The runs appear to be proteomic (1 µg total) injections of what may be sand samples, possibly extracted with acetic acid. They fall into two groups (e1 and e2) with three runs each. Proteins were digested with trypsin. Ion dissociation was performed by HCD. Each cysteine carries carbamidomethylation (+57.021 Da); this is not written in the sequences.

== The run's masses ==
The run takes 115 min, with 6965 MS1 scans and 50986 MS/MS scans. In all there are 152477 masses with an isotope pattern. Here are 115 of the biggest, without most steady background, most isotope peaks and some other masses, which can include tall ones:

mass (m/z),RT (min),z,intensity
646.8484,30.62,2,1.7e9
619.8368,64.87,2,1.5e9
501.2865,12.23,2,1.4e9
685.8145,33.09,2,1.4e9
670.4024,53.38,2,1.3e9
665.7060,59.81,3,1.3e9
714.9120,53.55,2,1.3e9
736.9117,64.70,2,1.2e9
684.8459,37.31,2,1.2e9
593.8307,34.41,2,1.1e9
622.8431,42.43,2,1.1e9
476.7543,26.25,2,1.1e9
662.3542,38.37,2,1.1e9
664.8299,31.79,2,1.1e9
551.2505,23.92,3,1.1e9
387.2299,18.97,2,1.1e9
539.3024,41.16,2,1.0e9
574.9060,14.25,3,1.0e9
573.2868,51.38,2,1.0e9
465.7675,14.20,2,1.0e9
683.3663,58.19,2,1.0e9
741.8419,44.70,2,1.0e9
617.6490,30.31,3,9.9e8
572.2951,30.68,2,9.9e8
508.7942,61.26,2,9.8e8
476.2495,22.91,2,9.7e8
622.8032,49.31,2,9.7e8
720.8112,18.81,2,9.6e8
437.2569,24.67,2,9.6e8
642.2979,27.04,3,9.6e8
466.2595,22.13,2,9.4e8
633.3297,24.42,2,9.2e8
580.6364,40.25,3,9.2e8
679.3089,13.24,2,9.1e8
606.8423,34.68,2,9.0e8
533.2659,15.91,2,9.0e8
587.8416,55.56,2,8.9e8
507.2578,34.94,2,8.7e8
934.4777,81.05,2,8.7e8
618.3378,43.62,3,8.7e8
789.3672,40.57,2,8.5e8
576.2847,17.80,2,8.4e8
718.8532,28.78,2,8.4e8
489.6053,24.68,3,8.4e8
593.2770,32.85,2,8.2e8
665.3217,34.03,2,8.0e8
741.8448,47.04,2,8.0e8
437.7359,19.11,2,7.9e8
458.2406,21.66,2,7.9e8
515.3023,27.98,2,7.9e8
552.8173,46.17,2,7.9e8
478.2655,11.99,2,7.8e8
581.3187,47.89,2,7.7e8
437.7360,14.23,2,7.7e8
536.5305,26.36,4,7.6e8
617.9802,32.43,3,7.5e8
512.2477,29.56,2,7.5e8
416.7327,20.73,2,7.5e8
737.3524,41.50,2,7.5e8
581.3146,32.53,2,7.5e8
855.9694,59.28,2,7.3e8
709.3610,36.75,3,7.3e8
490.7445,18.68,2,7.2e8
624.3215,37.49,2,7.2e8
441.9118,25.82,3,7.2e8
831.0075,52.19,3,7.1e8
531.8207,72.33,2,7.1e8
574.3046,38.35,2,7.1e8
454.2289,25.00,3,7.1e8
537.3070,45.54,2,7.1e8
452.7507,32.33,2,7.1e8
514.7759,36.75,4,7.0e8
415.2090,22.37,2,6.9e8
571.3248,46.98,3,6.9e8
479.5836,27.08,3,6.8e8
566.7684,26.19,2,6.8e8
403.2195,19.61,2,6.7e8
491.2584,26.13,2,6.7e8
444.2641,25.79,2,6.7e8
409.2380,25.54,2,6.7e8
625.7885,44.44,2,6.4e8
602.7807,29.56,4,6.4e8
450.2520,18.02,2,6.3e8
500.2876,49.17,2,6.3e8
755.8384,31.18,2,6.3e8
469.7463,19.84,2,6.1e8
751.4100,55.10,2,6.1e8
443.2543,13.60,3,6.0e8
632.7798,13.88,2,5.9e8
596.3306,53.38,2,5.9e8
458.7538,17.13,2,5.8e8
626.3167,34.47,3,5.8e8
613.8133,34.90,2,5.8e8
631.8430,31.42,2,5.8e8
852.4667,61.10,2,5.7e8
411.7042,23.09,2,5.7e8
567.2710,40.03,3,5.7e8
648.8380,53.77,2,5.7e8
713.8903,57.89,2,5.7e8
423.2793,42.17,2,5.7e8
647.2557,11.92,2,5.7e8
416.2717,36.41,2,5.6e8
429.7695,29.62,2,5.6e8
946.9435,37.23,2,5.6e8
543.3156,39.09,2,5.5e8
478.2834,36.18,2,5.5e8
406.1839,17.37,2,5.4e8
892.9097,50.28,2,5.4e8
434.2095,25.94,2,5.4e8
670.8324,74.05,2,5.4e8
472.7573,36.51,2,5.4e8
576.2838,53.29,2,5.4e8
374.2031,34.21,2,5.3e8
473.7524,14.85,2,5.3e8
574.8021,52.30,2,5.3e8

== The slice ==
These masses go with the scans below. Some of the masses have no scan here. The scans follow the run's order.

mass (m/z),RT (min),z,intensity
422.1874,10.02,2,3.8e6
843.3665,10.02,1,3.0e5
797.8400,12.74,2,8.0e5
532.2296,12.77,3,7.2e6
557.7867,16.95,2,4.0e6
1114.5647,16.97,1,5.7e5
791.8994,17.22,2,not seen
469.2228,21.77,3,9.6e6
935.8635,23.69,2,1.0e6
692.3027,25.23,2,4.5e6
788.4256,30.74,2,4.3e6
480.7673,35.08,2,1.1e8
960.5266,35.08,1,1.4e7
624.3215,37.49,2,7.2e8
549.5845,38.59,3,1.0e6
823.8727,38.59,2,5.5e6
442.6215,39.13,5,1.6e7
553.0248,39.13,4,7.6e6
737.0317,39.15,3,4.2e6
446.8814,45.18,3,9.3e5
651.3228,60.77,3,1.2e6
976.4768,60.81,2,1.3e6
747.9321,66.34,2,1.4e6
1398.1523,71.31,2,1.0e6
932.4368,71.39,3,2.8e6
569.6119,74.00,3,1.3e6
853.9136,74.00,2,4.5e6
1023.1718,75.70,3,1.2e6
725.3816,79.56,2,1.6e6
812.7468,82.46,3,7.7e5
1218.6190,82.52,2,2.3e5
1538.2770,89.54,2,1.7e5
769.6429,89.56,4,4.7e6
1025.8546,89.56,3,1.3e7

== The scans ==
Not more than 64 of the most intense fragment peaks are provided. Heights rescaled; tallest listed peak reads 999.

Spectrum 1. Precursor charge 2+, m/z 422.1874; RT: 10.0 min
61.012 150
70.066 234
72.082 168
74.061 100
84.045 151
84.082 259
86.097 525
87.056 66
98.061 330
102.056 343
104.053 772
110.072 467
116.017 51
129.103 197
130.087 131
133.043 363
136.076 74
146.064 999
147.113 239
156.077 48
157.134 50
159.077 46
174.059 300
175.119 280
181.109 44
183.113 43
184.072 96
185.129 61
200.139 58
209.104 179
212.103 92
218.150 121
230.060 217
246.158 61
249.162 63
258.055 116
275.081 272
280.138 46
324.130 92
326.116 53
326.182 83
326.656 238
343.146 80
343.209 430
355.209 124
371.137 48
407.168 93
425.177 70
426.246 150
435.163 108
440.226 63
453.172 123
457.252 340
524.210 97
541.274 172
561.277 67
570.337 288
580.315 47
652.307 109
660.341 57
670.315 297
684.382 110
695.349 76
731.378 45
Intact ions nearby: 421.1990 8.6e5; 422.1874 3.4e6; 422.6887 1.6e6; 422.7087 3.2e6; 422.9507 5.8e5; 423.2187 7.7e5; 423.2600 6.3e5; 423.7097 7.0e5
ID: (ac)-MEDAHAK (0.99)
Ion assignments:
61.012 150 <?>
70.066 234 <?>
72.082 168 <?>
74.061 100 <?>
84.045 151 <imm(E-H2O)>
84.082 259 <imm(K-NH3)>
86.097 525 <?>
87.056 66 <?>
98.061 330 <?>
102.056 343 <imm(E)>
104.053 772 <imm(M)>
110.072 467 <imm(H)>
116.017 51 <?>
129.103 197 <y1-H2O>
130.087 131 <y1-NH3>
133.043 363 <?>
136.076 74 <?>
146.064 999 <a1>
147.113 239 <y1>
156.077 48 <?>
157.134 50 <?>
159.077 46 <?>
174.059 300 <b1>
175.119 280 <?>
181.109 44 <?>
183.113 43 <?>
184.072 96 <?>
185.129 61 <?>
200.139 58 <y2-H2O>
209.104 179 <?>
212.103 92 <?>
218.150 121 <y2>
230.060 217 <?>
246.158 61 <?>
249.162 63 <?>
258.055 116 <?>
275.081 272 <?>
280.138 46 <AHA internal>
324.130 92 <DAH internal>
326.116 53 <?>
326.182 83 <?>
326.656 238 <y6-H2O^2+>
343.146 80 <?>
343.209 430 <?>
355.209 124 <y3>
371.137 48 <?>
407.168 93 <?>
425.177 70 <?>
426.246 150 <y4>
435.163 108 <?>
440.226 63 <?>
453.172 123 <EDAH internal>
457.252 340 <?>
524.210 97 <?>
541.274 172 <y5>
561.277 67 <?>
570.337 288 <?>
580.315 47 <?>
652.307 109 <y6-H2O>
660.341 57 <?>
670.315 297 <y6>
684.382 110 <?>
695.349 76 <?>
731.378 45 <?>
Likely also present: CNINPAR [z=2] - y1 175.119, y2 246.158, b2 275.081, y3 343.209, y4 457.252, y5 570.337, y6 684.382

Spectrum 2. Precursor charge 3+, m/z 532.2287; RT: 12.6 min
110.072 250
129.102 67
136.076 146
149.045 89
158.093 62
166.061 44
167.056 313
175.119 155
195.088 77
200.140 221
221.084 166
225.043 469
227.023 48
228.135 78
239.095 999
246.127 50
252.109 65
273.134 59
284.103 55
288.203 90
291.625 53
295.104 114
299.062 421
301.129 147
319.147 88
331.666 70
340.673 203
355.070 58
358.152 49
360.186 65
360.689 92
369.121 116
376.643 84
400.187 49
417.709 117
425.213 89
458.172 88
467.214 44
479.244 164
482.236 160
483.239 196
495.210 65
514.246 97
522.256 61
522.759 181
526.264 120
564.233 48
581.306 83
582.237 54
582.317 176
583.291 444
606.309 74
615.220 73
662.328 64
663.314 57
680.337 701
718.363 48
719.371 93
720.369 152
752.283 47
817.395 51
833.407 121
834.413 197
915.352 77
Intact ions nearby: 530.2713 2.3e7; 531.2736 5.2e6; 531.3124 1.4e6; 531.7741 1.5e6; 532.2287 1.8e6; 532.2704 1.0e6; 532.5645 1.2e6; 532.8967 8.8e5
ID: YHGHSMSDPGTSYR (0.99)
Ion assignments:
110.072 250 <imm(H)>
129.102 67 <?>
136.076 146 <imm(Y)>
149.045 89 <?>
158.093 62 <y1-NH3>
166.061 44 <?>
167.056 313 <?>
175.119 155 <y1>
195.088 77 <?>
200.140 221 <?>
221.084 166 <?>
225.043 469 <?>
227.023 48 <?>
228.135 78 <?>
239.095 999 <?>
246.127 50 <?>
252.109 65 <?>
273.134 59 <a2>
284.103 55 <?>
288.203 90 <?>
291.625 53 <b5^2+>
295.104 114 <?>
299.062 421 <?>
301.129 147 <b2>
319.147 88 <?>
331.666 70 <y6-H2O^2+>
340.673 203 <y6^2+>
355.070 58 <?>
358.152 49 <b3>
360.186 65 <?>
360.689 92 <?>
369.121 116 <?>
376.643 84 <?>
400.187 49 <?>
417.709 117 <?>
425.213 89 <y3>
458.172 88 <b8^2+>
467.214 44 <a4>
479.244 164 <?>
482.236 160 <?>
483.239 196 <?>
495.210 65 <b4>
514.246 97 <?>
522.256 61 <?>
522.759 181 <?>
526.264 120 <y4>
564.233 48 <b5-H2O>
581.306 83 <?>
582.237 54 <b5>
582.317 176 <?>
583.291 444 <y5>
606.309 74 <?>
615.220 73 <?>
662.328 64 <y6-H2O>
663.314 57 <y6-NH3>
680.337 701 <y6>
718.363 48 <?>
719.371 93 <?>
720.369 152 <?>
752.283 47 <?>
817.395 51 <?>
833.407 121 <?>
834.413 197 <?>
915.352 77 <b8>

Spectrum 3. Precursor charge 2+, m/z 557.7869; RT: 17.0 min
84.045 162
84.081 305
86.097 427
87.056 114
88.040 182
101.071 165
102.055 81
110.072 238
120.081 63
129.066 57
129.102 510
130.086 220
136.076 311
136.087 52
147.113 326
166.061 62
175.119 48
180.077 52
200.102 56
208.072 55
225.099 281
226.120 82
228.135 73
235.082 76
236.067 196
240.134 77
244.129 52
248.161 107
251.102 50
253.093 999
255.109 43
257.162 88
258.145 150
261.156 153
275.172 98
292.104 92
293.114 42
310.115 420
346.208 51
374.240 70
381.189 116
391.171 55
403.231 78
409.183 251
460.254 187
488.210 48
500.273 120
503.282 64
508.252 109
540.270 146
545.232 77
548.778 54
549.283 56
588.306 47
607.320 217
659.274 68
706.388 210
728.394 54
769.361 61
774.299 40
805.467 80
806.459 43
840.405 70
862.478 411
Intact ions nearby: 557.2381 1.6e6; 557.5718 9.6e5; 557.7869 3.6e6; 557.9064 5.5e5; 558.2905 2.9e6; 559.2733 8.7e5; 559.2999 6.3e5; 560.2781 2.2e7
ID: DHGVVFGGAQK (0.99)
Ion assignments:
84.045 162 <imm(Q-NH3)>
84.081 305 <imm(K-NH3)>
86.097 427 <?>
87.056 114 <?>
88.040 182 <a1>
101.071 165 <imm(Q)>
102.055 81 <?>
110.072 238 <imm(H)>
120.081 63 <imm(F)>
129.066 57 <GA internal>
129.102 510 <y1-H2O>
130.086 220 <y1-NH3>
136.076 311 <?>
136.087 52 <?>
147.113 326 <y1>
166.061 62 <?>
175.119 48 <?>
180.077 52 <?>
200.102 56 <AQ internal>
208.072 55 <?>
225.099 281 <a2>
226.120 82 <?>
228.135 73 <?>
235.082 76 <b2-H2O>
236.067 196 <?>
240.134 77 <?>
244.129 52 <?>
248.161 107 <?>
251.102 50 <?>
253.093 999 <b2>
255.109 43 <?>
257.162 88 <y2-H2O>
258.145 150 <y2-NH3>
261.156 153 <?>
275.172 98 <y2>
292.104 92 <b3-H2O>
293.114 42 <?>
310.115 420 <b3>
346.208 51 <y3>
374.240 70 <?>
381.189 116 <a4>
391.171 55 <b4-H2O>
403.231 78 <y4>
409.183 251 <b4>
460.254 187 <y5>
488.210 48 <?>
500.273 120 <y10^2+>
503.282 64 <?>
508.252 109 <b5>
540.270 146 <?>
545.232 77 <?>
548.778 54 <precursor-H2O^2+>
549.283 56 <precursor-H2O^2+ M+1>
588.306 47 <?>
607.320 217 <y6>
659.274 68 <?>
706.388 210 <y7>
728.394 54 <?>
769.361 61 <b8>
774.299 40 <?>
805.467 80 <?>
806.459 43 <?>
840.405 70 <b9>
862.478 411 <y9>

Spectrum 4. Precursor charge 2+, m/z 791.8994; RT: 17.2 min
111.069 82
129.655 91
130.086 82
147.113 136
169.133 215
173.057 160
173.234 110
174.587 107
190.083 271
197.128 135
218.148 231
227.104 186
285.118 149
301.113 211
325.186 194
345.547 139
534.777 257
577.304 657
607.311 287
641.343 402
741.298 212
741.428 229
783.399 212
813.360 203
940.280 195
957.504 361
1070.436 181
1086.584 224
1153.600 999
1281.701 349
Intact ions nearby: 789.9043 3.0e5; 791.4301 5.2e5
ID: DGQPVQTDSSHVIAK isolated at M+1 (0.90)
Ion assignments:
111.069 82 <?>
129.655 91 <?>
130.086 82 <y1-NH3>
147.113 136 <y1>
169.133 215 <?>
173.057 160 <b2>
173.234 110 <?>
174.587 107 <?>
190.083 271 <?>
197.128 135 <?>
218.148 231 <y2>
227.104 186 <?>
285.118 149 <?>
301.113 211 <b3>
325.186 194 <QPV internal>
345.547 139 <?>
534.777 257 <y10-NH3^2+>
577.304 657 <?>
607.311 287 <?>
641.343 402 <y12^2+>
741.298 212 <?>
741.428 229 <y7>
783.399 212 <?>
813.360 203 <?>
940.280 195 <?>
957.504 361 <y9>
1070.436 181 <?>
1086.584 224 <?>
1153.600 999 <?>
1281.701 349 <y12>

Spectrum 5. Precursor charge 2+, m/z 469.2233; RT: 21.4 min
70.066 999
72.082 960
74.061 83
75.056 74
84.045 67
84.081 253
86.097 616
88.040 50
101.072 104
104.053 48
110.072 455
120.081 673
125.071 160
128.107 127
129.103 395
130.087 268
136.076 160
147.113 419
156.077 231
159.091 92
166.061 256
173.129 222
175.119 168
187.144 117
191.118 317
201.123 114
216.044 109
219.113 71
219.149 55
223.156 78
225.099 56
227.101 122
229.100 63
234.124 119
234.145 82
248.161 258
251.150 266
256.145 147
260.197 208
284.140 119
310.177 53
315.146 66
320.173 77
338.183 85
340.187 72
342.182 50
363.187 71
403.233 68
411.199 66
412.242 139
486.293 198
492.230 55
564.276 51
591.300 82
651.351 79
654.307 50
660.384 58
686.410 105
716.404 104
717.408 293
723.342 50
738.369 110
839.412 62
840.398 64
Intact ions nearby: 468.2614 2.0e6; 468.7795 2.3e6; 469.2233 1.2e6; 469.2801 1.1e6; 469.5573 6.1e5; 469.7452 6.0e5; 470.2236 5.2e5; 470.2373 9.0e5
ID: PWQYDTK (0.80) / another sequence or form (0.20)
Ion assignments:
70.066 999 <imm(P)>
72.082 960 <?>
74.061 83 <imm(T)>
75.056 74 <?>
84.045 67 <imm(Q-NH3)>
84.081 253 <imm(K-NH3)>
86.097 616 <?>
88.040 50 <imm(D)>
101.072 104 <imm(Q)>
104.053 48 <?>
110.072 455 <?>
120.081 673 <?>
125.071 160 <?>
128.107 127 <?>
129.103 395 <y1-H2O>
130.087 268 <y1-NH3>
136.076 160 <imm(Y)>
147.113 419 <y1>
156.077 231 <?>
159.091 92 <imm(W)>
166.061 256 <?>
173.129 222 <?>
175.119 168 <?>
187.144 117 <?>
191.118 317 <?>
201.123 114 <?>
216.044 109 <?>
219.113 71 <?>
219.149 55 <?>
223.156 78 <?>
225.099 56 <?>
227.101 122 <?>
229.100 63 <?>
234.124 119 <?>
234.145 82 <?>
248.161 258 <y2>
251.150 266 <?>
256.145 147 <a2>
260.197 208 <?>
284.140 119 <b2>
310.177 53 <?>
315.146 66 <?>
320.173 77 <?>
338.183 85 <?>
340.187 72 <?>
342.182 50 <?>
363.187 71 <y3>
403.233 68 <?>
411.199 66 <?>
412.242 139 <?>
486.293 198 <?>
492.230 55 <?>
564.276 51 <?>
591.300 82 <?>
651.351 79 <?>
654.307 50 <y5>
660.384 58 <?>
686.410 105 <?>
716.404 104 <?>
717.408 293 <?>
723.342 50 <?>
738.369 110 <?>
839.412 62 <?>
840.398 64 <y6>

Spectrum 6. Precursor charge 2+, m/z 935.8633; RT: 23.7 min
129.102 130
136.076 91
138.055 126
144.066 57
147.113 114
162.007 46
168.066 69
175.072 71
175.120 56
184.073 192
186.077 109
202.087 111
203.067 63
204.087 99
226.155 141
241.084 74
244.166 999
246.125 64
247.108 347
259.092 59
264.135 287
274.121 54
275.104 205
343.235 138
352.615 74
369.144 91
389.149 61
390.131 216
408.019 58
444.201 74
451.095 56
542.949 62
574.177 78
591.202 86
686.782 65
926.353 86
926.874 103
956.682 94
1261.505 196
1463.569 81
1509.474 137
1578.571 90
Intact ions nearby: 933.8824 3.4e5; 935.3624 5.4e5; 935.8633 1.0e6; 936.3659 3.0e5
ID: QYDSDGDDDEEEEVPK isolated at M+1 (0.90)
Ion assignments:
129.102 130 <y1-H2O>
136.076 91 <imm(Y)>
138.055 126 <?>
144.066 57 <?>
147.113 114 <y1>
162.007 46 <?>
168.066 69 <?>
175.072 71 <DS-CO internal>
175.120 56 <?>
184.073 192 <?>
186.077 109 <?>
202.087 111 <?>
203.067 63 <DS internal>
204.087 99 <?>
226.155 141 <y2-H2O>
241.084 74 <EE-H2O internal>
244.166 999 <y2>
246.125 64 <?>
247.108 347 <?>
259.092 59 <EE internal>
264.135 287 <a2>
274.121 54 <b2-H2O>
275.104 205 <b2-NH3>
343.235 138 <y3>
352.615 74 <?>
369.144 91 <?>
389.149 61 <b3-H2O>
390.131 216 <b3-NH3>
408.019 58 <?>
444.201 74 <?>
451.095 56 <?>
542.949 62 <?>
574.177 78 <?>
591.202 86 <b5-H2O>
686.782 65 <?>
926.353 86 <precursor-H2O^2+>
926.874 103 <?>
956.682 94 <?>
1261.505 196 <y11>
1463.569 81 <y13>
1509.474 137 <b13-H2O>
1578.571 90 <?>

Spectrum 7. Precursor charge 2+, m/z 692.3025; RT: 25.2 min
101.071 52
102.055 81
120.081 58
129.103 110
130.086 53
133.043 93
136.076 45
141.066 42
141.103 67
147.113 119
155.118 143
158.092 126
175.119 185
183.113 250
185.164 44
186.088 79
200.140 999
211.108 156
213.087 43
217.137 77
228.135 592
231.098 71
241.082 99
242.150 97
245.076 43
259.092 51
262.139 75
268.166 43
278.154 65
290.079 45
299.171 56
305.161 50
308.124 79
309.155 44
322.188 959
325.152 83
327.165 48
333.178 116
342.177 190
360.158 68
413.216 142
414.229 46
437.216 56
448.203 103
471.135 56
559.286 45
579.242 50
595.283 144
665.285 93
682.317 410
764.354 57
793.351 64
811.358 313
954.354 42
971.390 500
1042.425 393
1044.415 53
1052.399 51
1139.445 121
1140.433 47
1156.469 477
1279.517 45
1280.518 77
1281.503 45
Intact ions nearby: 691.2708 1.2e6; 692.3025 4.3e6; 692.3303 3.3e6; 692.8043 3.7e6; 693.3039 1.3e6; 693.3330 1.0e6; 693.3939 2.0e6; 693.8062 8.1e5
ID: NLNACESGTDFR (0.99)
Ion assignments:
101.071 52 <?>
102.055 81 <imm(E)>
120.081 58 <imm(F)>
129.103 110 <?>
130.086 53 <?>
133.043 93 <imm(C(cam))>
136.076 45 <?>
141.066 42 <?>
141.103 67 <?>
147.113 119 <?>
155.118 143 <?>
158.092 126 <y1-NH3>
175.119 185 <y1>
183.113 250 <?>
185.164 44 <?>
186.088 79 <NA internal>
200.140 999 <a2>
211.108 156 <b2-NH3>
213.087 43 <?>
217.137 77 <?>
228.135 592 <b2>
231.098 71 <?>
241.082 99 <?>
242.150 97 <?>
245.076 43 <?>
259.092 51 <?>
262.139 75 <?>
268.166 43 <?>
278.154 65 <?>
290.079 45 <CE internal>
299.171 56 <LNA internal>
305.161 50 <y2-NH3>
308.124 79 <?>
309.155 44 <?>
322.188 959 <y2>
325.152 83 <b3-NH3>
327.165 48 <?>
333.178 116 <?>
342.177 190 <b3>
360.158 68 <?>
413.216 142 <b4>
414.229 46 <?>
437.216 56 <y3>
448.203 103 <?>
471.135 56 <?>
559.286 45 <?>
579.242 50 <?>
595.283 144 <y5>
665.285 93 <y6-NH3>
682.317 410 <y6>
764.354 57 <?>
793.351 64 <y7-H2O>
811.358 313 <y7>
954.354 42 <y8-NH3>
971.390 500 <y8>
1042.425 393 <y9>
1044.415 53 <b10-H2O>
1052.399 51 <?>
1139.445 121 <y10-NH3>
1140.433 47 <?>
1156.469 477 <y10>
1279.517 45 <?>
1280.518 77 <?>
1281.503 45 <?>

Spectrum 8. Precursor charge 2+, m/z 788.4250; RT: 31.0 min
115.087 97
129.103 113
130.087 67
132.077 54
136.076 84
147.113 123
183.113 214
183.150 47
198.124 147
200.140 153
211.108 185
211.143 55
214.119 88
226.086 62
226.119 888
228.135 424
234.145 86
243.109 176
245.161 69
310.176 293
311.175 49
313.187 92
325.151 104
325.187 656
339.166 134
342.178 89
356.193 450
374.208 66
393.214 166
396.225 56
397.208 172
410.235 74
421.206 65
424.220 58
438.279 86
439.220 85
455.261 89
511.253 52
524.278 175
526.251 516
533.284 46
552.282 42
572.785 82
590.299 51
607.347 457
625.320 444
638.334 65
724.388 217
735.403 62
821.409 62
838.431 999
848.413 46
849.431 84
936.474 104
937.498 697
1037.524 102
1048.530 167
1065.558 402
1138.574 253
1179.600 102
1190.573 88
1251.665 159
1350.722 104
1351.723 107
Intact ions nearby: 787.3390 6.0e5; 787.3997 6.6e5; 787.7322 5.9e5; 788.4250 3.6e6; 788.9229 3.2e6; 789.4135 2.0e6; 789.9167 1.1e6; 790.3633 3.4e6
ID: PQVITTSNGAPIYSK (0.99)
Ion assignments:
115.087 97 <?>
129.103 113 <y1-H2O>
130.087 67 <y1-NH3>
132.077 54 <?>
136.076 84 <imm(Y)>
147.113 123 <y1>
183.113 214 <?>
183.150 47 <?>
198.124 147 <a2>
200.140 153 <?>
211.108 185 <?>
211.143 55 <?>
214.119 88 <?>
226.086 62 <?>
226.119 888 <b2>
228.135 424 <?>
234.145 86 <y2>
243.109 176 <NGA internal>
245.161 69 <?>
310.176 293 <?>
311.175 49 <?>
313.187 92 <?>
325.151 104 <?>
325.187 656 <b3>
339.166 134 <?>
342.178 89 <?>
356.193 450 <?>
374.208 66 <PIY internal>
393.214 166 <?>
396.225 56 <?>
397.208 172 <y3>
410.235 74 <?>
421.206 65 <?>
424.220 58 <?>
438.279 86 <?>
439.220 85 <?>
455.261 89 <?>
511.253 52 <?>
524.278 175 <?>
526.251 516 <?>
533.284 46 <?>
552.282 42 <?>
572.785 82 <?>
590.299 51 <?>
607.347 457 <y5>
625.320 444 <?>
638.334 65 <?>
724.388 217 <?>
735.403 62 <y7>
821.409 62 <?>
838.431 999 <?>
848.413 46 <?>
849.431 84 <?>
936.474 104 <y9>
937.498 697 <?>
1037.524 102 <y10>
1048.530 167 <?>
1065.558 402 <?>
1138.574 253 <y11>
1179.600 102 <?>
1190.573 88 <?>
1251.665 159 <y12>
1350.722 104 <y13>
1351.723 107 <y13 M+1>

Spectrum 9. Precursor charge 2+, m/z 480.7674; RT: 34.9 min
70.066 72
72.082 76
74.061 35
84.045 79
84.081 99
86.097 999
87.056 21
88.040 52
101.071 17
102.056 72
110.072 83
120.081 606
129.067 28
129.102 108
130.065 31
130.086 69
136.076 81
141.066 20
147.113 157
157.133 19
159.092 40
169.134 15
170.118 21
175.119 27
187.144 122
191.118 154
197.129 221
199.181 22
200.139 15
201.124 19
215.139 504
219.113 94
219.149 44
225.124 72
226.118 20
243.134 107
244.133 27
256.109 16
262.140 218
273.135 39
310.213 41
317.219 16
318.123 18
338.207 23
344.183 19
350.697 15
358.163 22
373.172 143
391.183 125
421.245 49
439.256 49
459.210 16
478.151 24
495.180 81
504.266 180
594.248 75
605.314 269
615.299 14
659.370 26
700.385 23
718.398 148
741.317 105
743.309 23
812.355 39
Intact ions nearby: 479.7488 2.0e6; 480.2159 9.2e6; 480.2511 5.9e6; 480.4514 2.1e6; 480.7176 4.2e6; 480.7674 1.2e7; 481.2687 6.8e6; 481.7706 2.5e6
ID: ELLTLEDK (0.99)
Ion assignments:
70.066 72 <?>
72.082 76 <?>
74.061 35 <imm(T)>
84.045 79 <imm(E-H2O)>
84.081 99 <imm(K-NH3)>
86.097 999 <imm(L/I)>
87.056 21 <?>
88.040 52 <imm(D)>
101.071 17 <?>
102.056 72 <a1>
110.072 83 <?>
120.081 606 <?>
129.067 28 <?>
129.102 108 <y1-H2O>
130.065 31 <?>
130.086 69 <y1-NH3>
136.076 81 <?>
141.066 20 <?>
147.113 157 <y1>
157.133 19 <?>
159.092 40 <?>
169.134 15 <?>
170.118 21 <?>
175.119 27 <?>
187.144 122 <?>
191.118 154 <?>
197.129 221 <?>
199.181 22 <?>
200.139 15 <?>
201.124 19 <?>
215.139 504 <a2>
219.113 94 <?>
219.149 44 <?>
225.124 72 <b2-H2O>
226.118 20 <?>
243.134 107 <b2>
244.133 27 <y2-H2O>
256.109 16 <?>
262.140 218 <y2>
273.135 39 <?>
310.213 41 <?>
317.219 16 <?>
318.123 18 <?>
338.207 23 <b3-H2O>
344.183 19 <TLE internal>
350.697 15 <y6-H2O^2+>
358.163 22 <LED internal>
373.172 143 <y3-H2O>
391.183 125 <y3>
421.245 49 <?>
439.256 49 <b4-H2O>
459.210 16 <TLED internal>
478.151 24 <?>
495.180 81 <?>
504.266 180 <y4>
594.248 75 <?>
605.314 269 <y5>
615.299 14 <?>
659.370 26 <?>
700.385 23 <y6-H2O>
718.398 148 <y6>
741.317 105 <?>
743.309 23 <?>
812.355 39 <?>

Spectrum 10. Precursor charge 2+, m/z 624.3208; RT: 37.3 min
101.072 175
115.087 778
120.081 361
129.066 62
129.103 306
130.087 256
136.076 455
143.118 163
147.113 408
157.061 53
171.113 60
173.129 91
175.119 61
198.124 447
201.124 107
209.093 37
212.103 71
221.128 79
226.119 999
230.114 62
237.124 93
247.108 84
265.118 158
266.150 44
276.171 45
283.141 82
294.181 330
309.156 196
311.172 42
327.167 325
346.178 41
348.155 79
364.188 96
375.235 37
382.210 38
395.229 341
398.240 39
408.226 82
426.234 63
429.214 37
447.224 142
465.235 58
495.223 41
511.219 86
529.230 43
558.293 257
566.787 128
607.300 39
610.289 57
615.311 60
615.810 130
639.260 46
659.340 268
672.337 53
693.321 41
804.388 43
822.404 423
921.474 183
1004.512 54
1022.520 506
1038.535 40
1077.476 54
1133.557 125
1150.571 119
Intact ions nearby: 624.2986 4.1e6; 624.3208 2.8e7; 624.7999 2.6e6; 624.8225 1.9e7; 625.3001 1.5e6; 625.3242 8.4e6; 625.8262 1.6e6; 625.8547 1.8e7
ID: no confident match

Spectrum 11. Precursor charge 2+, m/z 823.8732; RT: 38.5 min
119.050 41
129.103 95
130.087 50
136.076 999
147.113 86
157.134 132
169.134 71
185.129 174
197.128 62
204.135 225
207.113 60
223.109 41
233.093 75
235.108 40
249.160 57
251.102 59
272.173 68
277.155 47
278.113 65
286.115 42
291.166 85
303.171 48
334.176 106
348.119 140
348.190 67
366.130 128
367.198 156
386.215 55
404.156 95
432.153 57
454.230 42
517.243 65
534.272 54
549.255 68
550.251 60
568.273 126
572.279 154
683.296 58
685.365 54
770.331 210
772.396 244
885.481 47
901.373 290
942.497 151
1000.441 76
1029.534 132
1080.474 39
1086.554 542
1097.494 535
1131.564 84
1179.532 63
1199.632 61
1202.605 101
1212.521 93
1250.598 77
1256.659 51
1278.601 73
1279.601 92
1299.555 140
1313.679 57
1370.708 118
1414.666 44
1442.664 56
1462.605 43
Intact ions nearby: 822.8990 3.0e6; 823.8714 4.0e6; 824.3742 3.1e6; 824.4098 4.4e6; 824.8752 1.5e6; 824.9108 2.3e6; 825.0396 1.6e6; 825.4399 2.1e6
ID: LAYSDPVMSDNYSGK (0.99)
Ion assignments:
119.050 41 <?>
129.103 95 <y1-H2O>
130.087 50 <y1-NH3>
136.076 999 <imm(Y)>
147.113 86 <y1>
157.134 132 <a2>
169.134 71 <PV-CO internal>
185.129 174 <b2>
197.128 62 <PV internal>
204.135 225 <y2>
207.113 60 <AY-CO internal>
223.109 41 <YS-CO internal>
233.093 75 <YS-H2O internal>
235.108 40 <AY internal>
249.160 57 <?>
251.102 59 <YS internal>
272.173 68 <?>
277.155 47 <?>
278.113 65 <NY internal>
286.115 42 <?>
291.166 85 <y3>
303.171 48 <?>
334.176 106 <?>
348.119 140 <YSD-H2O internal>
348.190 67 <b3>
366.130 128 <YSD internal>
367.198 156 <?>
386.215 55 <?>
404.156 95 <?>
432.153 57 <?>
454.230 42 <y4>
517.243 65 <?>
534.272 54 <?>
549.255 68 <y10^2+>
550.251 60 <b5>
568.273 126 <y5>
572.279 154 <?>
683.296 58 <y6>
685.365 54 <?>
770.331 210 <y7>
772.396 244 <?>
885.481 47 <?>
901.373 290 <y8>
942.497 151 <?>
1000.441 76 <y9>
1029.534 132 <?>
1080.474 39 <y10-NH3>
1086.554 542 <?>
1097.494 535 <y10>
1131.564 84 <?>
1179.532 63 <?>
1199.632 61 <?>
1202.605 101 <?>
1212.521 93 <y11>
1250.598 77 <?>
1256.659 51 <?>
1278.601 73 <?>
1279.601 92 <?>
1299.555 140 <y12>
1313.679 57 <?>
1370.708 118 <?>
1414.666 44 <?>
1442.664 56 <?>
1462.605 43 <y13>

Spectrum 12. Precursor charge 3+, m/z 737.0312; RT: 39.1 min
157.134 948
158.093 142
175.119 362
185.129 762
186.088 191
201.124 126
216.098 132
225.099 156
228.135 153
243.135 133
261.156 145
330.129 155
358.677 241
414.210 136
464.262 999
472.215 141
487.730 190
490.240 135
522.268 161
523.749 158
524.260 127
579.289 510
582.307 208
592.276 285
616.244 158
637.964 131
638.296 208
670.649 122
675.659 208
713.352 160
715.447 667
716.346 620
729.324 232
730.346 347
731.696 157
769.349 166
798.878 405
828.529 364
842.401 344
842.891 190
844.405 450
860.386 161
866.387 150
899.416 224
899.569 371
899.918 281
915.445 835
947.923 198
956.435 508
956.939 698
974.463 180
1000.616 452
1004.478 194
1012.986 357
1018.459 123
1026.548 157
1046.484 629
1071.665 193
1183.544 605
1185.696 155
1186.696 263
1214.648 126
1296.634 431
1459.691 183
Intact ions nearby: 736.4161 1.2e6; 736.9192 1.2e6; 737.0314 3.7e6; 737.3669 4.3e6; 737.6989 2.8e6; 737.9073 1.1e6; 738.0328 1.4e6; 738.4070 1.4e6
ID: ALLNNSHYLHMAQHDFAAR (0.99)
Ion assignments:
157.134 948 <a2>
158.093 142 <y1-NH3>
175.119 362 <y1>
185.129 762 <b2>
186.088 191 <?>
201.124 126 <?>
216.098 132 <?>
225.099 156 <SH internal>
228.135 153 <LN internal>
243.135 133 <?>
261.156 145 <?>
330.129 155 <?>
358.677 241 <y6^2+>
414.210 136 <?>
464.262 999 <y4>
472.215 141 <?>
487.730 190 <?>
490.240 135 <?>
522.268 161 <?>
523.749 158 <y9^2+>
524.260 127 <?>
579.289 510 <y5>
582.307 208 <b10^2+>
592.276 285 <y10^2+>
616.244 158 <?>
637.964 131 <y16^3+>
638.296 208 <y16^3+ M+1>
670.649 122 <?>
675.659 208 <y17^3+>
713.352 160 <y18^3+>
715.447 667 <?>
716.346 620 <y6>
729.324 232 <?>
730.346 347 <y12^2+>
731.696 157 <?>
769.349 166 <?>
798.878 405 <y13^2+>
828.529 364 <?>
842.401 344 <y14^2+>
842.891 190 <?>
844.405 450 <y7>
860.386 161 <?>
866.387 150 <?>
899.416 224 <y15^2+>
899.569 371 <?>
899.918 281 <y15^2+ M+1>
915.445 835 <y8>
947.923 198 <y16-NH3^2+>
956.435 508 <y16^2+>
956.939 698 <y16^2+ M+1>
974.463 180 <?>
1000.616 452 <?>
1004.478 194 <?>
1012.986 357 <y17^2+>
1018.459 123 <?>
1026.548 157 <b9>
1046.484 629 <y9>
1071.665 193 <?>
1183.544 605 <y10>
1185.696 155 <?>
1186.696 263 <?>
1214.648 126 <?>
1296.634 431 <y11>
1459.691 183 <y12>
Likely also present: NATNATAIGGTVIIR [z=2] - b2 186.088, b5 472.215, y7 715.447, y8 828.529, y9 899.569, y10 1000.616, y12 1185.696

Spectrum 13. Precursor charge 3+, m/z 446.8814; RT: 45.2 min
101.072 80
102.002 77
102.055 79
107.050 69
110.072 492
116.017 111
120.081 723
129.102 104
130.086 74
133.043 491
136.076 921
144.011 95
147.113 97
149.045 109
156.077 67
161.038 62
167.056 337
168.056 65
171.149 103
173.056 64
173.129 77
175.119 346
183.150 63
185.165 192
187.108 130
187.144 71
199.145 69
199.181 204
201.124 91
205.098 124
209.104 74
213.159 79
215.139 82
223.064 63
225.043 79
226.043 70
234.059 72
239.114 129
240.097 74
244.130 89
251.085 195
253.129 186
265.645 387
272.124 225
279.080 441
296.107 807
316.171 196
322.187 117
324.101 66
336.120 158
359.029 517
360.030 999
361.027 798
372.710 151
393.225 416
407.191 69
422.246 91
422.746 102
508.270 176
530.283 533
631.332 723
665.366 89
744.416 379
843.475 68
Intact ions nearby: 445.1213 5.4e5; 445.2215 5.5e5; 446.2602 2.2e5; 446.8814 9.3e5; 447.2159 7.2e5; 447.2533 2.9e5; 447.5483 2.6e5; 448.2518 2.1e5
ID: CYGDVLTHAFR (0.99)
Ion assignments:
101.072 80 <?>
102.002 77 <?>
102.055 79 <?>
107.050 69 <?>
110.072 492 <imm(H)>
116.017 111 <?>
120.081 723 <imm(F)>
129.102 104 <?>
130.086 74 <?>
133.043 491 <a1>
136.076 921 <imm(Y)>
144.011 95 <?>
147.113 97 <?>
149.045 109 <?>
156.077 67 <?>
161.038 62 <?>
167.056 337 <?>
168.056 65 <?>
171.149 103 <?>
173.056 64 <GD internal>
173.129 77 <?>
175.119 346 <y1>
183.150 63 <?>
185.165 192 <VL-CO internal>
187.108 130 <?>
187.144 71 <LT-CO internal>
199.145 69 <?>
199.181 204 <?>
201.124 91 <?>
205.098 124 <?>
209.104 74 <HA internal>
213.159 79 <VL internal>
215.139 82 <LT internal>
223.064 63 <?>
225.043 79 <?>
226.043 70 <?>
234.059 72 <?>
239.114 129 <TH internal>
240.097 74 <?>
244.130 89 <?>
251.085 195 <?>
253.129 186 <?>
265.645 387 <y4^2+>
272.124 225 <GDV internal>
279.080 441 <?>
296.107 807 <a2>
316.171 196 <y5^2+>
322.187 117 <y2>
324.101 66 <b2>
336.120 158 <YGD internal>
359.029 517 <?>
360.030 999 <?>
361.027 798 <?>
372.710 151 <y6^2+>
393.225 416 <y3>
407.191 69 <?>
422.246 91 <y7^2+>
422.746 102 <?>
508.270 176 <y9^2+>
530.283 533 <y4>
631.332 723 <y5>
665.366 89 <?>
744.416 379 <y6>
843.475 68 <?>

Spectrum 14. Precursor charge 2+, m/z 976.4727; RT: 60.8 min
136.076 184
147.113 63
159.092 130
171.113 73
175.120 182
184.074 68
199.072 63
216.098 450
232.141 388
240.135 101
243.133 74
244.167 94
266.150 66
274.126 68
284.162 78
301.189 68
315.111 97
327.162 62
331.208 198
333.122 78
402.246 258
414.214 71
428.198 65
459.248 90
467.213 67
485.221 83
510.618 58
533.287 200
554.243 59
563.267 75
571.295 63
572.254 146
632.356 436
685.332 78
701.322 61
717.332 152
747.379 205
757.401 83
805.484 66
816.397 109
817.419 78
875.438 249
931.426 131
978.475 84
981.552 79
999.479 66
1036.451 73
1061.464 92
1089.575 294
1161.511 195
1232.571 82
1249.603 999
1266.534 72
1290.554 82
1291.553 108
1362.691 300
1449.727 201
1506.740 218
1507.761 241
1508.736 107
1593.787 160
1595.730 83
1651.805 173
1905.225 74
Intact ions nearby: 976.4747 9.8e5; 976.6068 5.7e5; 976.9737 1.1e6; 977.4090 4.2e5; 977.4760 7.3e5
ID: IGMGSGSICITQDVMAVGR (0.99)
Ion assignments:
136.076 184 <?>
147.113 63 <?>
159.092 130 <?>
171.113 73 <b2>
175.120 182 <y1>
184.074 68 <?>
199.072 63 <?>
216.098 450 <?>
232.141 388 <y2>
240.135 101 <?>
243.133 74 <?>
244.167 94 <?>
266.150 66 <?>
274.126 68 <?>
284.162 78 <?>
301.189 68 <?>
315.111 97 <?>
327.162 62 <?>
331.208 198 <y3>
333.122 78 <GMGS internal>
402.246 258 <y4>
414.214 71 <?>
428.198 65 <b5-H2O>
459.248 90 <?>
467.213 67 <?>
485.221 83 <b6-H2O>
510.618 58 <?>
533.287 200 <y5>
554.243 59 <?>
563.267 75 <?>
571.295 63 <?>
572.254 146 <b7-H2O>
632.356 436 <y6>
685.332 78 <b8-H2O>
701.322 61 <?>
717.332 152 <?>
747.379 205 <y7>
757.401 83 <?>
805.484 66 <?>
816.397 109 <?>
817.419 78 <?>
875.438 249 <y8>
931.426 131 <?>
978.475 84 <?>
981.552 79 <?>
999.479 66 <?>
1036.451 73 <?>
1061.464 92 <?>
1089.575 294 <y10>
1161.511 195 <?>
1232.571 82 <y11-NH3>
1249.603 999 <y11>
1266.534 72 <?>
1290.554 82 <?>
1291.553 108 <?>
1362.691 300 <y12>
1449.727 201 <y13>
1506.740 218 <y14>
1507.761 241 <?>
1508.736 107 <?>
1593.787 160 <y15>
1595.730 83 <?>
1651.805 173 <?>
1905.225 74 <?>

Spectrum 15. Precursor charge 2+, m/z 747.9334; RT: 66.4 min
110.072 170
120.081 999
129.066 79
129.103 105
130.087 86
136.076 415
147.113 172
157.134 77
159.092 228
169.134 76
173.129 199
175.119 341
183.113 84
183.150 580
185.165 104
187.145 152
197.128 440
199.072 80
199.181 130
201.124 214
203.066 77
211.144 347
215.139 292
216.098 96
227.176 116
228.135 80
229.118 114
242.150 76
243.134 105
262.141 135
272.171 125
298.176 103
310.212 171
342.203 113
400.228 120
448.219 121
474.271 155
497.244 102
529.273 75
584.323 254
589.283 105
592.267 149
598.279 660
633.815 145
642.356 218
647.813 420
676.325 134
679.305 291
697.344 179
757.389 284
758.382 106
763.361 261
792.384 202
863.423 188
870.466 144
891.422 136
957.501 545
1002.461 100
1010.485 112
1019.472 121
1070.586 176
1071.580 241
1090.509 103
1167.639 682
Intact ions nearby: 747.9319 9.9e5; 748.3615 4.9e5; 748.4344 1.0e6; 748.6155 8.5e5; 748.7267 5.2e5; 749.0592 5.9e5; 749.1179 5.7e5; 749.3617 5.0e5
ID: ITLPLSLDLEQPR (0.99)
Ion assignments:
110.072 170 <?>
120.081 999 <?>
129.066 79 <?>
129.103 105 <?>
130.087 86 <?>
136.076 415 <?>
147.113 172 <?>
157.134 77 <?>
159.092 228 <?>
169.134 76 <?>
173.129 199 <?>
175.119 341 <y1>
183.113 84 <?>
183.150 580 <?>
185.165 104 <?>
187.145 152 <a2>
197.128 440 <b2-H2O>
199.072 80 <?>
199.181 130 <?>
201.124 214 <?>
203.066 77 <?>
211.144 347 <?>
215.139 292 <b2>
216.098 96 <?>
227.176 116 <?>
228.135 80 <?>
229.118 114 <?>
242.150 76 <?>
243.134 105 <?>
262.141 135 <?>
272.171 125 <y2>
298.176 103 <PLS internal>
310.212 171 <b3-H2O>
342.203 113 <LDL internal>
400.228 120 <y3>
448.219 121 <?>
474.271 155 <?>
497.244 102 <?>
529.273 75 <y4>
584.323 254 <y10^2+>
589.283 105 <?>
592.267 149 <?>
598.279 660 <?>
633.815 145 <?>
642.356 218 <y5>
647.813 420 <?>
676.325 134 <?>
679.305 291 <?>
697.344 179 <?>
757.389 284 <y6>
758.382 106 <?>
763.361 261 <?>
792.384 202 <?>
863.423 188 <?>
870.466 144 <y7>
891.422 136 <?>
957.501 545 <y8>
1002.461 100 <?>
1010.485 112 <?>
1019.472 121 <?>
1070.586 176 <y9>
1071.580 241 <?>
1090.509 103 <?>
1167.639 682 <y10>
Likely also present: SLTGHNHFVSDVVISSDGQFALSGSWDK [z=4] - y1 147.113, b2 201.124, y2 262.141, y3 448.219, y6 679.305, y7 792.384, y8 863.423

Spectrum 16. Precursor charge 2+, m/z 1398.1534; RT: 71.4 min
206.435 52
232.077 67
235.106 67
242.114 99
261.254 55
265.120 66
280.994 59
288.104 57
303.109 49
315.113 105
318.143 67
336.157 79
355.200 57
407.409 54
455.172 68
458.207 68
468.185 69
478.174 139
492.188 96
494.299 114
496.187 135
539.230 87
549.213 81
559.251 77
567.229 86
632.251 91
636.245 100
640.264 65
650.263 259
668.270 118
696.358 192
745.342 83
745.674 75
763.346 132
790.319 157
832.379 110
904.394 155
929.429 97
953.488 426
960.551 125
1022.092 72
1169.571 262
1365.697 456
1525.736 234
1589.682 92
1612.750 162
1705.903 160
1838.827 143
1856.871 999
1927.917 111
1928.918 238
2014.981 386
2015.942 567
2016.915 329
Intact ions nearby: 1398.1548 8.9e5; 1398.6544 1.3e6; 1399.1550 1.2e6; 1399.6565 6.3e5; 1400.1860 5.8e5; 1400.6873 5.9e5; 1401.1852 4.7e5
ID: ACTYATISAPFSCPVTDGSLSDFSIK (0.99)
Ion assignments:
206.435 52 <?>
232.077 67 <b2>
235.106 67 <YA internal>
242.114 99 <?>
261.254 55 <?>
265.120 66 <TY internal>
280.994 59 <?>
288.104 57 <?>
303.109 49 <?>
315.113 105 <b3-H2O>
318.143 67 <TYA-H2O internal>
336.157 79 <TYA internal>
355.200 57 <?>
407.409 54 <?>
455.172 68 <?>
458.207 68 <CPVT internal>
468.185 69 <?>
478.174 139 <b4-H2O>
492.188 96 <?>
494.299 114 <y4>
496.187 135 <b4>
539.230 87 <a5>
549.213 81 <b5-H2O>
559.251 77 <?>
567.229 86 <b5>
632.251 91 <?>
636.245 100 <?>
640.264 65 <?>
650.263 259 <b6-H2O>
668.270 118 <b6>
696.358 192 <y6>
745.342 83 <?>
745.674 75 <?>
763.346 132 <b7-H2O>
790.319 157 <?>
832.379 110 <?>
904.394 155 <?>
929.429 97 <?>
953.488 426 <y9>
960.551 125 <?>
1022.092 72 <?>
1169.571 262 <y11>
1365.697 456 <y13>
1525.736 234 <y14>
1589.682 92 <?>
1612.750 162 <y15>
1705.903 160 <?>
1838.827 143 <y17-H2O>
1856.871 999 <y17>
1927.917 111 <y18>
1928.918 238 <y18 M+1>
2014.981 386 <y19>
2015.942 567 <?>
2016.915 329 <?>

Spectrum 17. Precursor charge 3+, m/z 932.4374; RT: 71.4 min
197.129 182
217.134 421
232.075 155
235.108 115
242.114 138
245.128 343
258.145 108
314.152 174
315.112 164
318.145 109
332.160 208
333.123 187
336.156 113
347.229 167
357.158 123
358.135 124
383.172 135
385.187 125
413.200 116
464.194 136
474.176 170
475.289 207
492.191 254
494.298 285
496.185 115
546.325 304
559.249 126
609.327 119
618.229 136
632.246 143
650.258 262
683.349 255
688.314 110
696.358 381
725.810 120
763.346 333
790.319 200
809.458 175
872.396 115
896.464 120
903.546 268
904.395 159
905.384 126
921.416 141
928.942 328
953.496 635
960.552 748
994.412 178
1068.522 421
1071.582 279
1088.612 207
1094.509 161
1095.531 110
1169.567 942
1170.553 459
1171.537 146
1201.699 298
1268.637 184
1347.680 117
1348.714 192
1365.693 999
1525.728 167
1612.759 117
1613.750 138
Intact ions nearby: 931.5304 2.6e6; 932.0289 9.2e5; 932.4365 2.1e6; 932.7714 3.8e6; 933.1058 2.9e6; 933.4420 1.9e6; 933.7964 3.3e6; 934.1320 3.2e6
Same neutral mass as scan 16, at another charge and at about the same time. Shared peaks include scan 16's b4, y4, y6, y9, y11, y13, y14 and y15.
ID: ACTYATISAPFSCPVTDGSLSDFSIK (0.99)
Ion assignments:
197.129 182 <PV internal>
217.134 421 <PF-CO internal>
232.075 155 <b2>
235.108 115 <YA internal>
242.114 138 <?>
245.128 343 <PF internal>
258.145 108 <GSL internal>
314.152 174 <PFS-H2O internal>
315.112 164 <b3-H2O>
318.145 109 <TYA-H2O internal>
332.160 208 <PFS internal>
333.123 187 <b3>
336.156 113 <TYA internal>
347.229 167 <y3>
357.158 123 <CPV internal>
358.135 124 <?>
383.172 135 <?>
385.187 125 <?>
413.200 116 <?>
464.194 136 <?>
474.176 170 <?>
475.289 207 <?>
492.191 254 <PFSC internal>
494.298 285 <y4>
496.185 115 <b4>
546.325 304 <?>
559.249 126 <?>
609.327 119 <y5>
618.229 136 <?>
632.246 143 <?>
650.258 262 <b6-H2O>
683.349 255 <y13^2+>
688.314 110 <PFSCPV internal>
696.358 381 <y6>
725.810 120 <?>
763.346 333 <b7-H2O>
790.319 200 <?>
809.458 175 <?>
872.396 115 <?>
896.464 120 <y8>
903.546 268 <?>
904.395 159 <?>
905.384 126 <?>
921.416 141 <b9-H2O>
928.942 328 <y17^2+>
953.496 635 <y9>
960.552 748 <?>
994.412 178 <?>
1068.522 421 <y10>
1071.582 279 <?>
1088.612 207 <?>
1094.509 161 <?>
1095.531 110 <?>
1169.567 942 <y11>
1170.553 459 <?>
1171.537 146 <?>
1201.699 298 <?>
1268.637 184 <y12>
1347.680 117 <y13-H2O>
1348.714 192 <?>
1365.693 999 <y13>
1525.728 167 <y14>
1612.759 117 <y15>
1613.750 138 <y15 M+1>

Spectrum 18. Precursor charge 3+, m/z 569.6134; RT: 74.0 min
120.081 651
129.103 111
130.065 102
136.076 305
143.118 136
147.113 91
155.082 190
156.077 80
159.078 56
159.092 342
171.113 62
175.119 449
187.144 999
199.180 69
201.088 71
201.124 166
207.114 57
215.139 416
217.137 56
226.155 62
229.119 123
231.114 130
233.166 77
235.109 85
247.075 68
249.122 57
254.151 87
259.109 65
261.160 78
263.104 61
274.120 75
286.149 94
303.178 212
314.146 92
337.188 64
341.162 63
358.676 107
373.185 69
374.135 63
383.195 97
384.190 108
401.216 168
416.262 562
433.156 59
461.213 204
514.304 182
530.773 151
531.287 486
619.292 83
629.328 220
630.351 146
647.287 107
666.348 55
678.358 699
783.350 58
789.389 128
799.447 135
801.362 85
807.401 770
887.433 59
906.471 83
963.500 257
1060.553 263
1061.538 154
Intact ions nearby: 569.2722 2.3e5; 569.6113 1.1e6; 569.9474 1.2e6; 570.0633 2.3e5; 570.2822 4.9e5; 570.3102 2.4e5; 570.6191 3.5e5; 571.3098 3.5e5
ID: TLMDWPGVEFDLQR (0.99)
Ion assignments:
120.081 651 <imm(F)>
129.103 111 <?>
130.065 102 <?>
136.076 305 <?>
143.118 136 <?>
147.113 91 <?>
155.082 190 <PG internal>
156.077 80 <?>
159.078 56 <?>
159.092 342 <imm(W)>
171.113 62 <?>
175.119 449 <y1>
187.144 999 <a2>
199.180 69 <?>
201.088 71 <?>
201.124 166 <VE-CO internal>
207.114 57 <?>
215.139 416 <b2>
217.137 56 <?>
226.155 62 <?>
229.119 123 <VE internal>
231.114 130 <?>
233.166 77 <?>
235.109 85 <FD-CO internal>
247.075 68 <MD internal>
249.122 57 <?>
254.151 87 <PGV internal>
259.109 65 <?>
261.160 78 <?>
263.104 61 <FD internal>
274.120 75 <?>
286.149 94 <y2-NH3>
303.178 212 <y2>
314.146 92 <?>
337.188 64 <?>
341.162 63 <WPG internal>
358.676 107 <?>
373.185 69 <?>
374.135 63 <?>
383.195 97 <PGVE internal>
384.190 108 <?>
401.216 168 <?>
416.262 562 <y3>
433.156 59 <MDW internal>
461.213 204 <b4>
514.304 182 <?>
530.773 151 <y9^2+>
531.287 486 <y4>
619.292 83 <a5>
629.328 220 <?>
630.351 146 <?>
647.287 107 <b5>
666.348 55 <?>
678.358 699 <y5>
783.350 58 <b7-H2O>
789.389 128 <y6-H2O>
799.447 135 <?>
801.362 85 <b7>
807.401 770 <y6>
887.433 59 <?>
906.471 83 <y7>
963.500 257 <y8>
1060.553 263 <y9>
1061.538 154 <?>

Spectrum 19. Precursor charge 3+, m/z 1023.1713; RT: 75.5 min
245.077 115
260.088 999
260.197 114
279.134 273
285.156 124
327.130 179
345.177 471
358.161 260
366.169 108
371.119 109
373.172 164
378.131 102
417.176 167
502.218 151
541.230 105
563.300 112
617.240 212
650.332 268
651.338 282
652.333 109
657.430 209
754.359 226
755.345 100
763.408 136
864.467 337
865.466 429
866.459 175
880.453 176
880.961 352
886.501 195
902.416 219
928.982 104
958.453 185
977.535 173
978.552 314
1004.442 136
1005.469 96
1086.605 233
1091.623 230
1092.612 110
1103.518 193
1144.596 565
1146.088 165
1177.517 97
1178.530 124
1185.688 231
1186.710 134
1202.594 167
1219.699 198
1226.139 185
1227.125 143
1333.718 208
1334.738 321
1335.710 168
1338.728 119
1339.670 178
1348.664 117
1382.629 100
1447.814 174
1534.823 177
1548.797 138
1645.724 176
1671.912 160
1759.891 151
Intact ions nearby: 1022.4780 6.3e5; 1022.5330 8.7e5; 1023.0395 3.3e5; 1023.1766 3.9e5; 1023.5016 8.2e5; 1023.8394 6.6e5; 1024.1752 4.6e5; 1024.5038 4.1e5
ID: SGDIEDYPGFDSLHSYVVTVNDGNLIIK (0.90)
Ion assignments:
245.077 115 <?>
260.088 999 <b3>
260.197 114 <y2>
279.134 273 <?>
285.156 124 <GNL internal>
327.130 179 <?>
345.177 471 <a4>
358.161 260 <DIE internal>
366.169 108 <?>
371.119 109 <?>
373.172 164 <b4>
378.131 102 <?>
417.176 167 <PGFD internal>
502.218 151 <b5>
541.230 105 <?>
563.300 112 <?>
617.240 212 <b6>
650.332 268 <?>
651.338 282 <?>
652.333 109 <?>
657.430 209 <y6>
754.359 226 <?>
755.345 100 <?>
763.408 136 <?>
864.467 337 <?>
865.466 429 <?>
866.459 175 <?>
880.453 176 <?>
880.961 352 <?>
886.501 195 <y8>
902.416 219 <?>
928.982 104 <?>
958.453 185 <?>
977.535 173 <?>
978.552 314 <?>
1004.442 136 <?>
1005.469 96 <?>
1086.605 233 <y10>
1091.623 230 <?>
1092.612 110 <?>
1103.518 193 <?>
1144.596 565 <y21^2+>
1146.088 165 <?>
1177.517 97 <?>
1178.530 124 <?>
1185.688 231 <y11>
1186.710 134 <?>
1202.594 167 <?>
1219.699 198 <?>
1226.139 185 <y22^2+>
1227.125 143 <?>
1333.718 208 <?>
1334.738 321 <?>
1335.710 168 <?>
1338.728 119 <?>
1339.670 178 <y24-NH3^2+>
1348.664 117 <?>
1382.629 100 <?>
1447.814 174 <y13>
1534.823 177 <?>
1548.797 138 <?>
1645.724 176 <?>
1671.912 160 <y15>
1759.891 151 <?>

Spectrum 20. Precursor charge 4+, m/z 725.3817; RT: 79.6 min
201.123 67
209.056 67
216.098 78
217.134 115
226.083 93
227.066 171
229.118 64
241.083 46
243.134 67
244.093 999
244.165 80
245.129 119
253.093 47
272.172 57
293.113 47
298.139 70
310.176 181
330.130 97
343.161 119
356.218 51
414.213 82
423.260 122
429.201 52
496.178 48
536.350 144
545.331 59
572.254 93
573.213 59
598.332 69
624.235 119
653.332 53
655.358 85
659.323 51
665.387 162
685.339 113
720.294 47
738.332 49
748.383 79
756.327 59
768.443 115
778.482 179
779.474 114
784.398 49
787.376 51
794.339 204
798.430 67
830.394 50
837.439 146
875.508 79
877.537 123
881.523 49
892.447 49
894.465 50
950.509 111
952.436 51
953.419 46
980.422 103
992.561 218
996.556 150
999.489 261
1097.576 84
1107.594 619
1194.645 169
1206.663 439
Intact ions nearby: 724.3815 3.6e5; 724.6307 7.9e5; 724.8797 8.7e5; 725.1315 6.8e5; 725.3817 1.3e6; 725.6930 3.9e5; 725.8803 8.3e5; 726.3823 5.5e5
ID: no peptide assigned

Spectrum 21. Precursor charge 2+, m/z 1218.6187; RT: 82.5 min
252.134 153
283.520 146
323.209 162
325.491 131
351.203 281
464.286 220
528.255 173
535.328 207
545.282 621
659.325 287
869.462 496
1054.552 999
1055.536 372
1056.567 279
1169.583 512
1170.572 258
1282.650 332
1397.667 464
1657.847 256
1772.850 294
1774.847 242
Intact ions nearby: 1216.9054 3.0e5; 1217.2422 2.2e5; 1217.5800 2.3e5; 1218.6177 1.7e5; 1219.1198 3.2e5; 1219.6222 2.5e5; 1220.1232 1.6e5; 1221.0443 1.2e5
ID: GPPVLAEDFLDIN(deam)GQPINPWSR (0.95)
Ion assignments:
252.134 153 <b3>
283.520 146 <?>
323.209 162 <a4>
325.491 131 <?>
351.203 281 <b4>
464.286 220 <b5>
528.255 173 <y4-NH3>
535.328 207 <b6>
545.282 621 <y4>
659.325 287 <y5>
869.462 496 <y7>
1054.552 999 <y9>
1055.536 372 <?>
1056.567 279 <?>
1169.583 512 <y10>
1170.572 258 <?>
1282.650 332 <y11>
1397.667 464 <y12>
1657.847 256 <y14>
1772.850 294 <y15>
1774.847 242 <?>

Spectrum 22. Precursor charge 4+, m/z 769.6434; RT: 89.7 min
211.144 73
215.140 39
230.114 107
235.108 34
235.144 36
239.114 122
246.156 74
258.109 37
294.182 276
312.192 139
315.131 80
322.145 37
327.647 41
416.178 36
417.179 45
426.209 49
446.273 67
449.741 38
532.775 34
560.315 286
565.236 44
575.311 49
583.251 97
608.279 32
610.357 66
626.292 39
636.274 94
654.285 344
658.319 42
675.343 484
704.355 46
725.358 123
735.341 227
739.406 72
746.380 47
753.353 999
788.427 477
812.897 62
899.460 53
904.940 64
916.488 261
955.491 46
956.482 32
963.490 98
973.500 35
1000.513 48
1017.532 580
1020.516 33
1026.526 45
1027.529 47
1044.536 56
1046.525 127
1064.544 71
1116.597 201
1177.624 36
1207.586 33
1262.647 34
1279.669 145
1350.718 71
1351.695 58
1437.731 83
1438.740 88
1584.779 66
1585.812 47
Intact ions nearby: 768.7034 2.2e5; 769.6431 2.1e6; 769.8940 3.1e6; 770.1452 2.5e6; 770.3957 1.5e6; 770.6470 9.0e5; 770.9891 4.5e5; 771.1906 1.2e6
ID: THTQDAVPLTLGQEFSAYVTQLDNSIAR (0.99)
Ion assignments:
211.144 73 <PL internal>
215.140 39 <LT internal>
230.114 107 <TQ internal>
235.108 34 <FS internal>
235.144 36 <?>
239.114 122 <b2>
246.156 74 <y2>
258.109 37 <QE internal>
294.182 276 <PLT-H2O internal>
312.192 139 <PLT internal>
315.131 80 <QDA internal>
322.145 37 <?>
327.647 41 <b6^2+>
416.178 36 <TQDA internal>
417.179 45 <?>
426.209 49 <?>
446.273 67 <y4>
449.741 38 <y8-H2O^2+>
532.775 34 <b10^2+>
560.315 286 <y5>
565.236 44 <b5-H2O>
575.311 49 <?>
583.251 97 <b5>
608.279 32 <?>
610.357 66 <PLTLGQ internal>
626.292 39 <a6>
636.274 94 <b6-H2O>
654.285 344 <b6>
658.319 42 <y6-NH3>
675.343 484 <y6>
704.355 46 <?>
725.358 123 <a7>
735.341 227 <b7-H2O>
739.406 72 <?>
746.380 47 <b14^2+>
753.353 999 <b7>
788.427 477 <y7>
812.897 62 <?>
899.460 53 <y8-NH3>
904.940 64 <?>
916.488 261 <y8>
955.491 46 <?>
956.482 32 <?>
963.490 98 <b9>
973.500 35 <?>
1000.513 48 <y9-NH3>
1017.532 580 <y9>
1020.516 33 <?>
1026.526 45 <?>
1027.529 47 <?>
1044.536 56 <?>
1046.525 127 <b10-H2O>
1064.544 71 <b10>
1116.597 201 <y10>
1177.624 36 <b11>
1207.586 33 <?>
1262.647 34 <y11-NH3>
1279.669 145 <y11>
1350.718 71 <y12>
1351.695 58 <?>
1437.731 83 <y13>
1438.740 88 <y13 M+1>
1584.779 66 <?>
1585.812 47 <?>

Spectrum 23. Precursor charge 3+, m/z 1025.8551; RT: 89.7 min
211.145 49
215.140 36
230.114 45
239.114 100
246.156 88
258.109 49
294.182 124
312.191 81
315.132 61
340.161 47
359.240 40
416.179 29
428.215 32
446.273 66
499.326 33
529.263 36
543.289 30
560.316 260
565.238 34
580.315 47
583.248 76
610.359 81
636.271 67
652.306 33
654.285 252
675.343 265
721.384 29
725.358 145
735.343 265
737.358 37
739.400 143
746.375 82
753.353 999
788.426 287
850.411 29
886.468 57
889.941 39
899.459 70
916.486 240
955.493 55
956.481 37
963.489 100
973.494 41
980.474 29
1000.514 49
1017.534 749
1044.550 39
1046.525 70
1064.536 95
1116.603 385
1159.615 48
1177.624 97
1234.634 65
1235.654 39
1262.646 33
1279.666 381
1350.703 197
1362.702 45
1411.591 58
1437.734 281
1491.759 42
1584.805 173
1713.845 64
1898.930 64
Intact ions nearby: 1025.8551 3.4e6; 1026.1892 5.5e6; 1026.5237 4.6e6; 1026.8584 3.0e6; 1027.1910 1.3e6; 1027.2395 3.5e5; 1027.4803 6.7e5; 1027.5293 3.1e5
The same neutral mass as scan 22, at another charge and at about the same time. Shared peaks include that scan's y6, y7, y8, y9, y10, y11, y12 and y13.
ID: THTQDAVPLTLGQEFSAYVTQLDNSIAR (0.99)
Ion assignments:
211.145 49 <PL internal>
215.140 36 <LT internal>
230.114 45 <TQ internal>
239.114 100 <b2>
246.156 88 <y2>
258.109 49 <QE internal>
294.182 124 <PLT-H2O internal>
312.191 81 <PLT internal>
315.132 61 <QDA internal>
340.161 47 <b3>
359.240 40 <y3>
416.179 29 <TQDA internal>
428.215 32 <LGQE internal>
446.273 66 <y4>
499.326 33 <?>
529.263 36 <?>
543.289 30 <y5-NH3>
560.316 260 <y5>
565.238 34 <b5-H2O>
580.315 47 <b11-H2O^2+>
583.248 76 <b5>
610.359 81 <PLTLGQ internal>
636.271 67 <b6-H2O>
652.306 33 <?>
654.285 252 <b6>
675.343 265 <y6>
721.384 29 <?>
725.358 145 <a7>
735.343 265 <b7-H2O>
737.358 37 <?>
739.400 143 <?>
746.375 82 <b14^2+>
753.353 999 <b7>
788.426 287 <y7>
850.411 29 <b8>
886.468 57 <?>
889.941 39 <b17-H2O^2+>
899.459 70 <y8-NH3>
916.486 240 <y8>
955.493 55 <?>
956.481 37 <?>
963.489 100 <b9>
973.494 41 <?>
980.474 29 <b18^2+>
1000.514 49 <y9-NH3>
1017.534 749 <y9>
1044.550 39 <?>
1046.525 70 <b10-H2O>
1064.536 95 <b10>
1116.603 385 <y10>
1159.615 48 <b11-H2O>
1177.624 97 <b11>
1234.634 65 <b12>
1235.654 39 <?>
1262.646 33 <y11-NH3>
1279.666 381 <y11>
1350.703 197 <y12>
1362.702 45 <b13>
1411.591 58 <?>
1437.734 281 <y13>
1491.759 42 <b14>
1584.805 173 <y14>
1713.845 64 <y15>
1898.930 64 <y17>

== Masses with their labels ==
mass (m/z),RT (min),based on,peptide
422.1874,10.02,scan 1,(ac)-MEDAHAK
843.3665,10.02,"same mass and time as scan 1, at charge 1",(ac)-MEDAHAK
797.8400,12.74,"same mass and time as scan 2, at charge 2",YHGHSMSDPGTSYR
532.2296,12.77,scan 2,YHGHSMSDPGTSYR
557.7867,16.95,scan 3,DHGVVFGGAQK
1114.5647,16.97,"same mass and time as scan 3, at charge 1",DHGVVFGGAQK
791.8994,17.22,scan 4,DGQPVQTDSSHVIAK isolated at M+1
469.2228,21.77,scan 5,PWQYDTK (uncertain)
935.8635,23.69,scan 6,QYDSDGDDDEEEEVPK isolated at M+1
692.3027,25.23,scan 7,NLNACESGTDFR
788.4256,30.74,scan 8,PQVITTSNGAPIYSK
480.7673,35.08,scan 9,ELLTLEDK
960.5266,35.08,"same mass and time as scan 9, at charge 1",ELLTLEDK
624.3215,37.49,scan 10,no label
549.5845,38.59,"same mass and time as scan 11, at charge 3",LAYSDPVMSDNYSGK
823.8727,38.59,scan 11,LAYSDPVMSDNYSGK
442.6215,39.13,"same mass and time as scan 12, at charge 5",ALLNNSHYLHMAQHDFAAR
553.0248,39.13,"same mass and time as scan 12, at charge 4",ALLNNSHYLHMAQHDFAAR
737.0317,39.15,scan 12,ALLNNSHYLHMAQHDFAAR
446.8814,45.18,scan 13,CYGDVLTHAFR
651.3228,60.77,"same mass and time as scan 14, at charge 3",IGMGSGSICITQDVMAVGR
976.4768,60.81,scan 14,IGMGSGSICITQDVMAVGR
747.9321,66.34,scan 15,ITLPLSLDLEQPR
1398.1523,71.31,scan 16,ACTYATISAPFSCPVTDGSLSDFSIK
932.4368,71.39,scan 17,ACTYATISAPFSCPVTDGSLSDFSIK
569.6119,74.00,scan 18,TLMDWPGVEFDLQR
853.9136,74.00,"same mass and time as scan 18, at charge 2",TLMDWPGVEFDLQR
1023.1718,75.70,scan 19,SGDIEDYPGFDSLHSYVVTVNDGNLIIK
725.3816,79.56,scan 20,no label
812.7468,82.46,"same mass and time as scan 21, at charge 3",GPPVLAEDFLDIN(deam)GQPINPWSR
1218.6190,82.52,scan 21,GPPVLAEDFLDIN(deam)GQPINPWSR
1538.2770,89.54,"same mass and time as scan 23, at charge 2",THTQDAVPLTLGQEFSAYVTQLDNSIAR
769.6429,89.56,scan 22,THTQDAVPLTLGQEFSAYVTQLDNSIAR
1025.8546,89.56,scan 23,THTQDAVPLTLGQEFSAYVTQLDNSIAR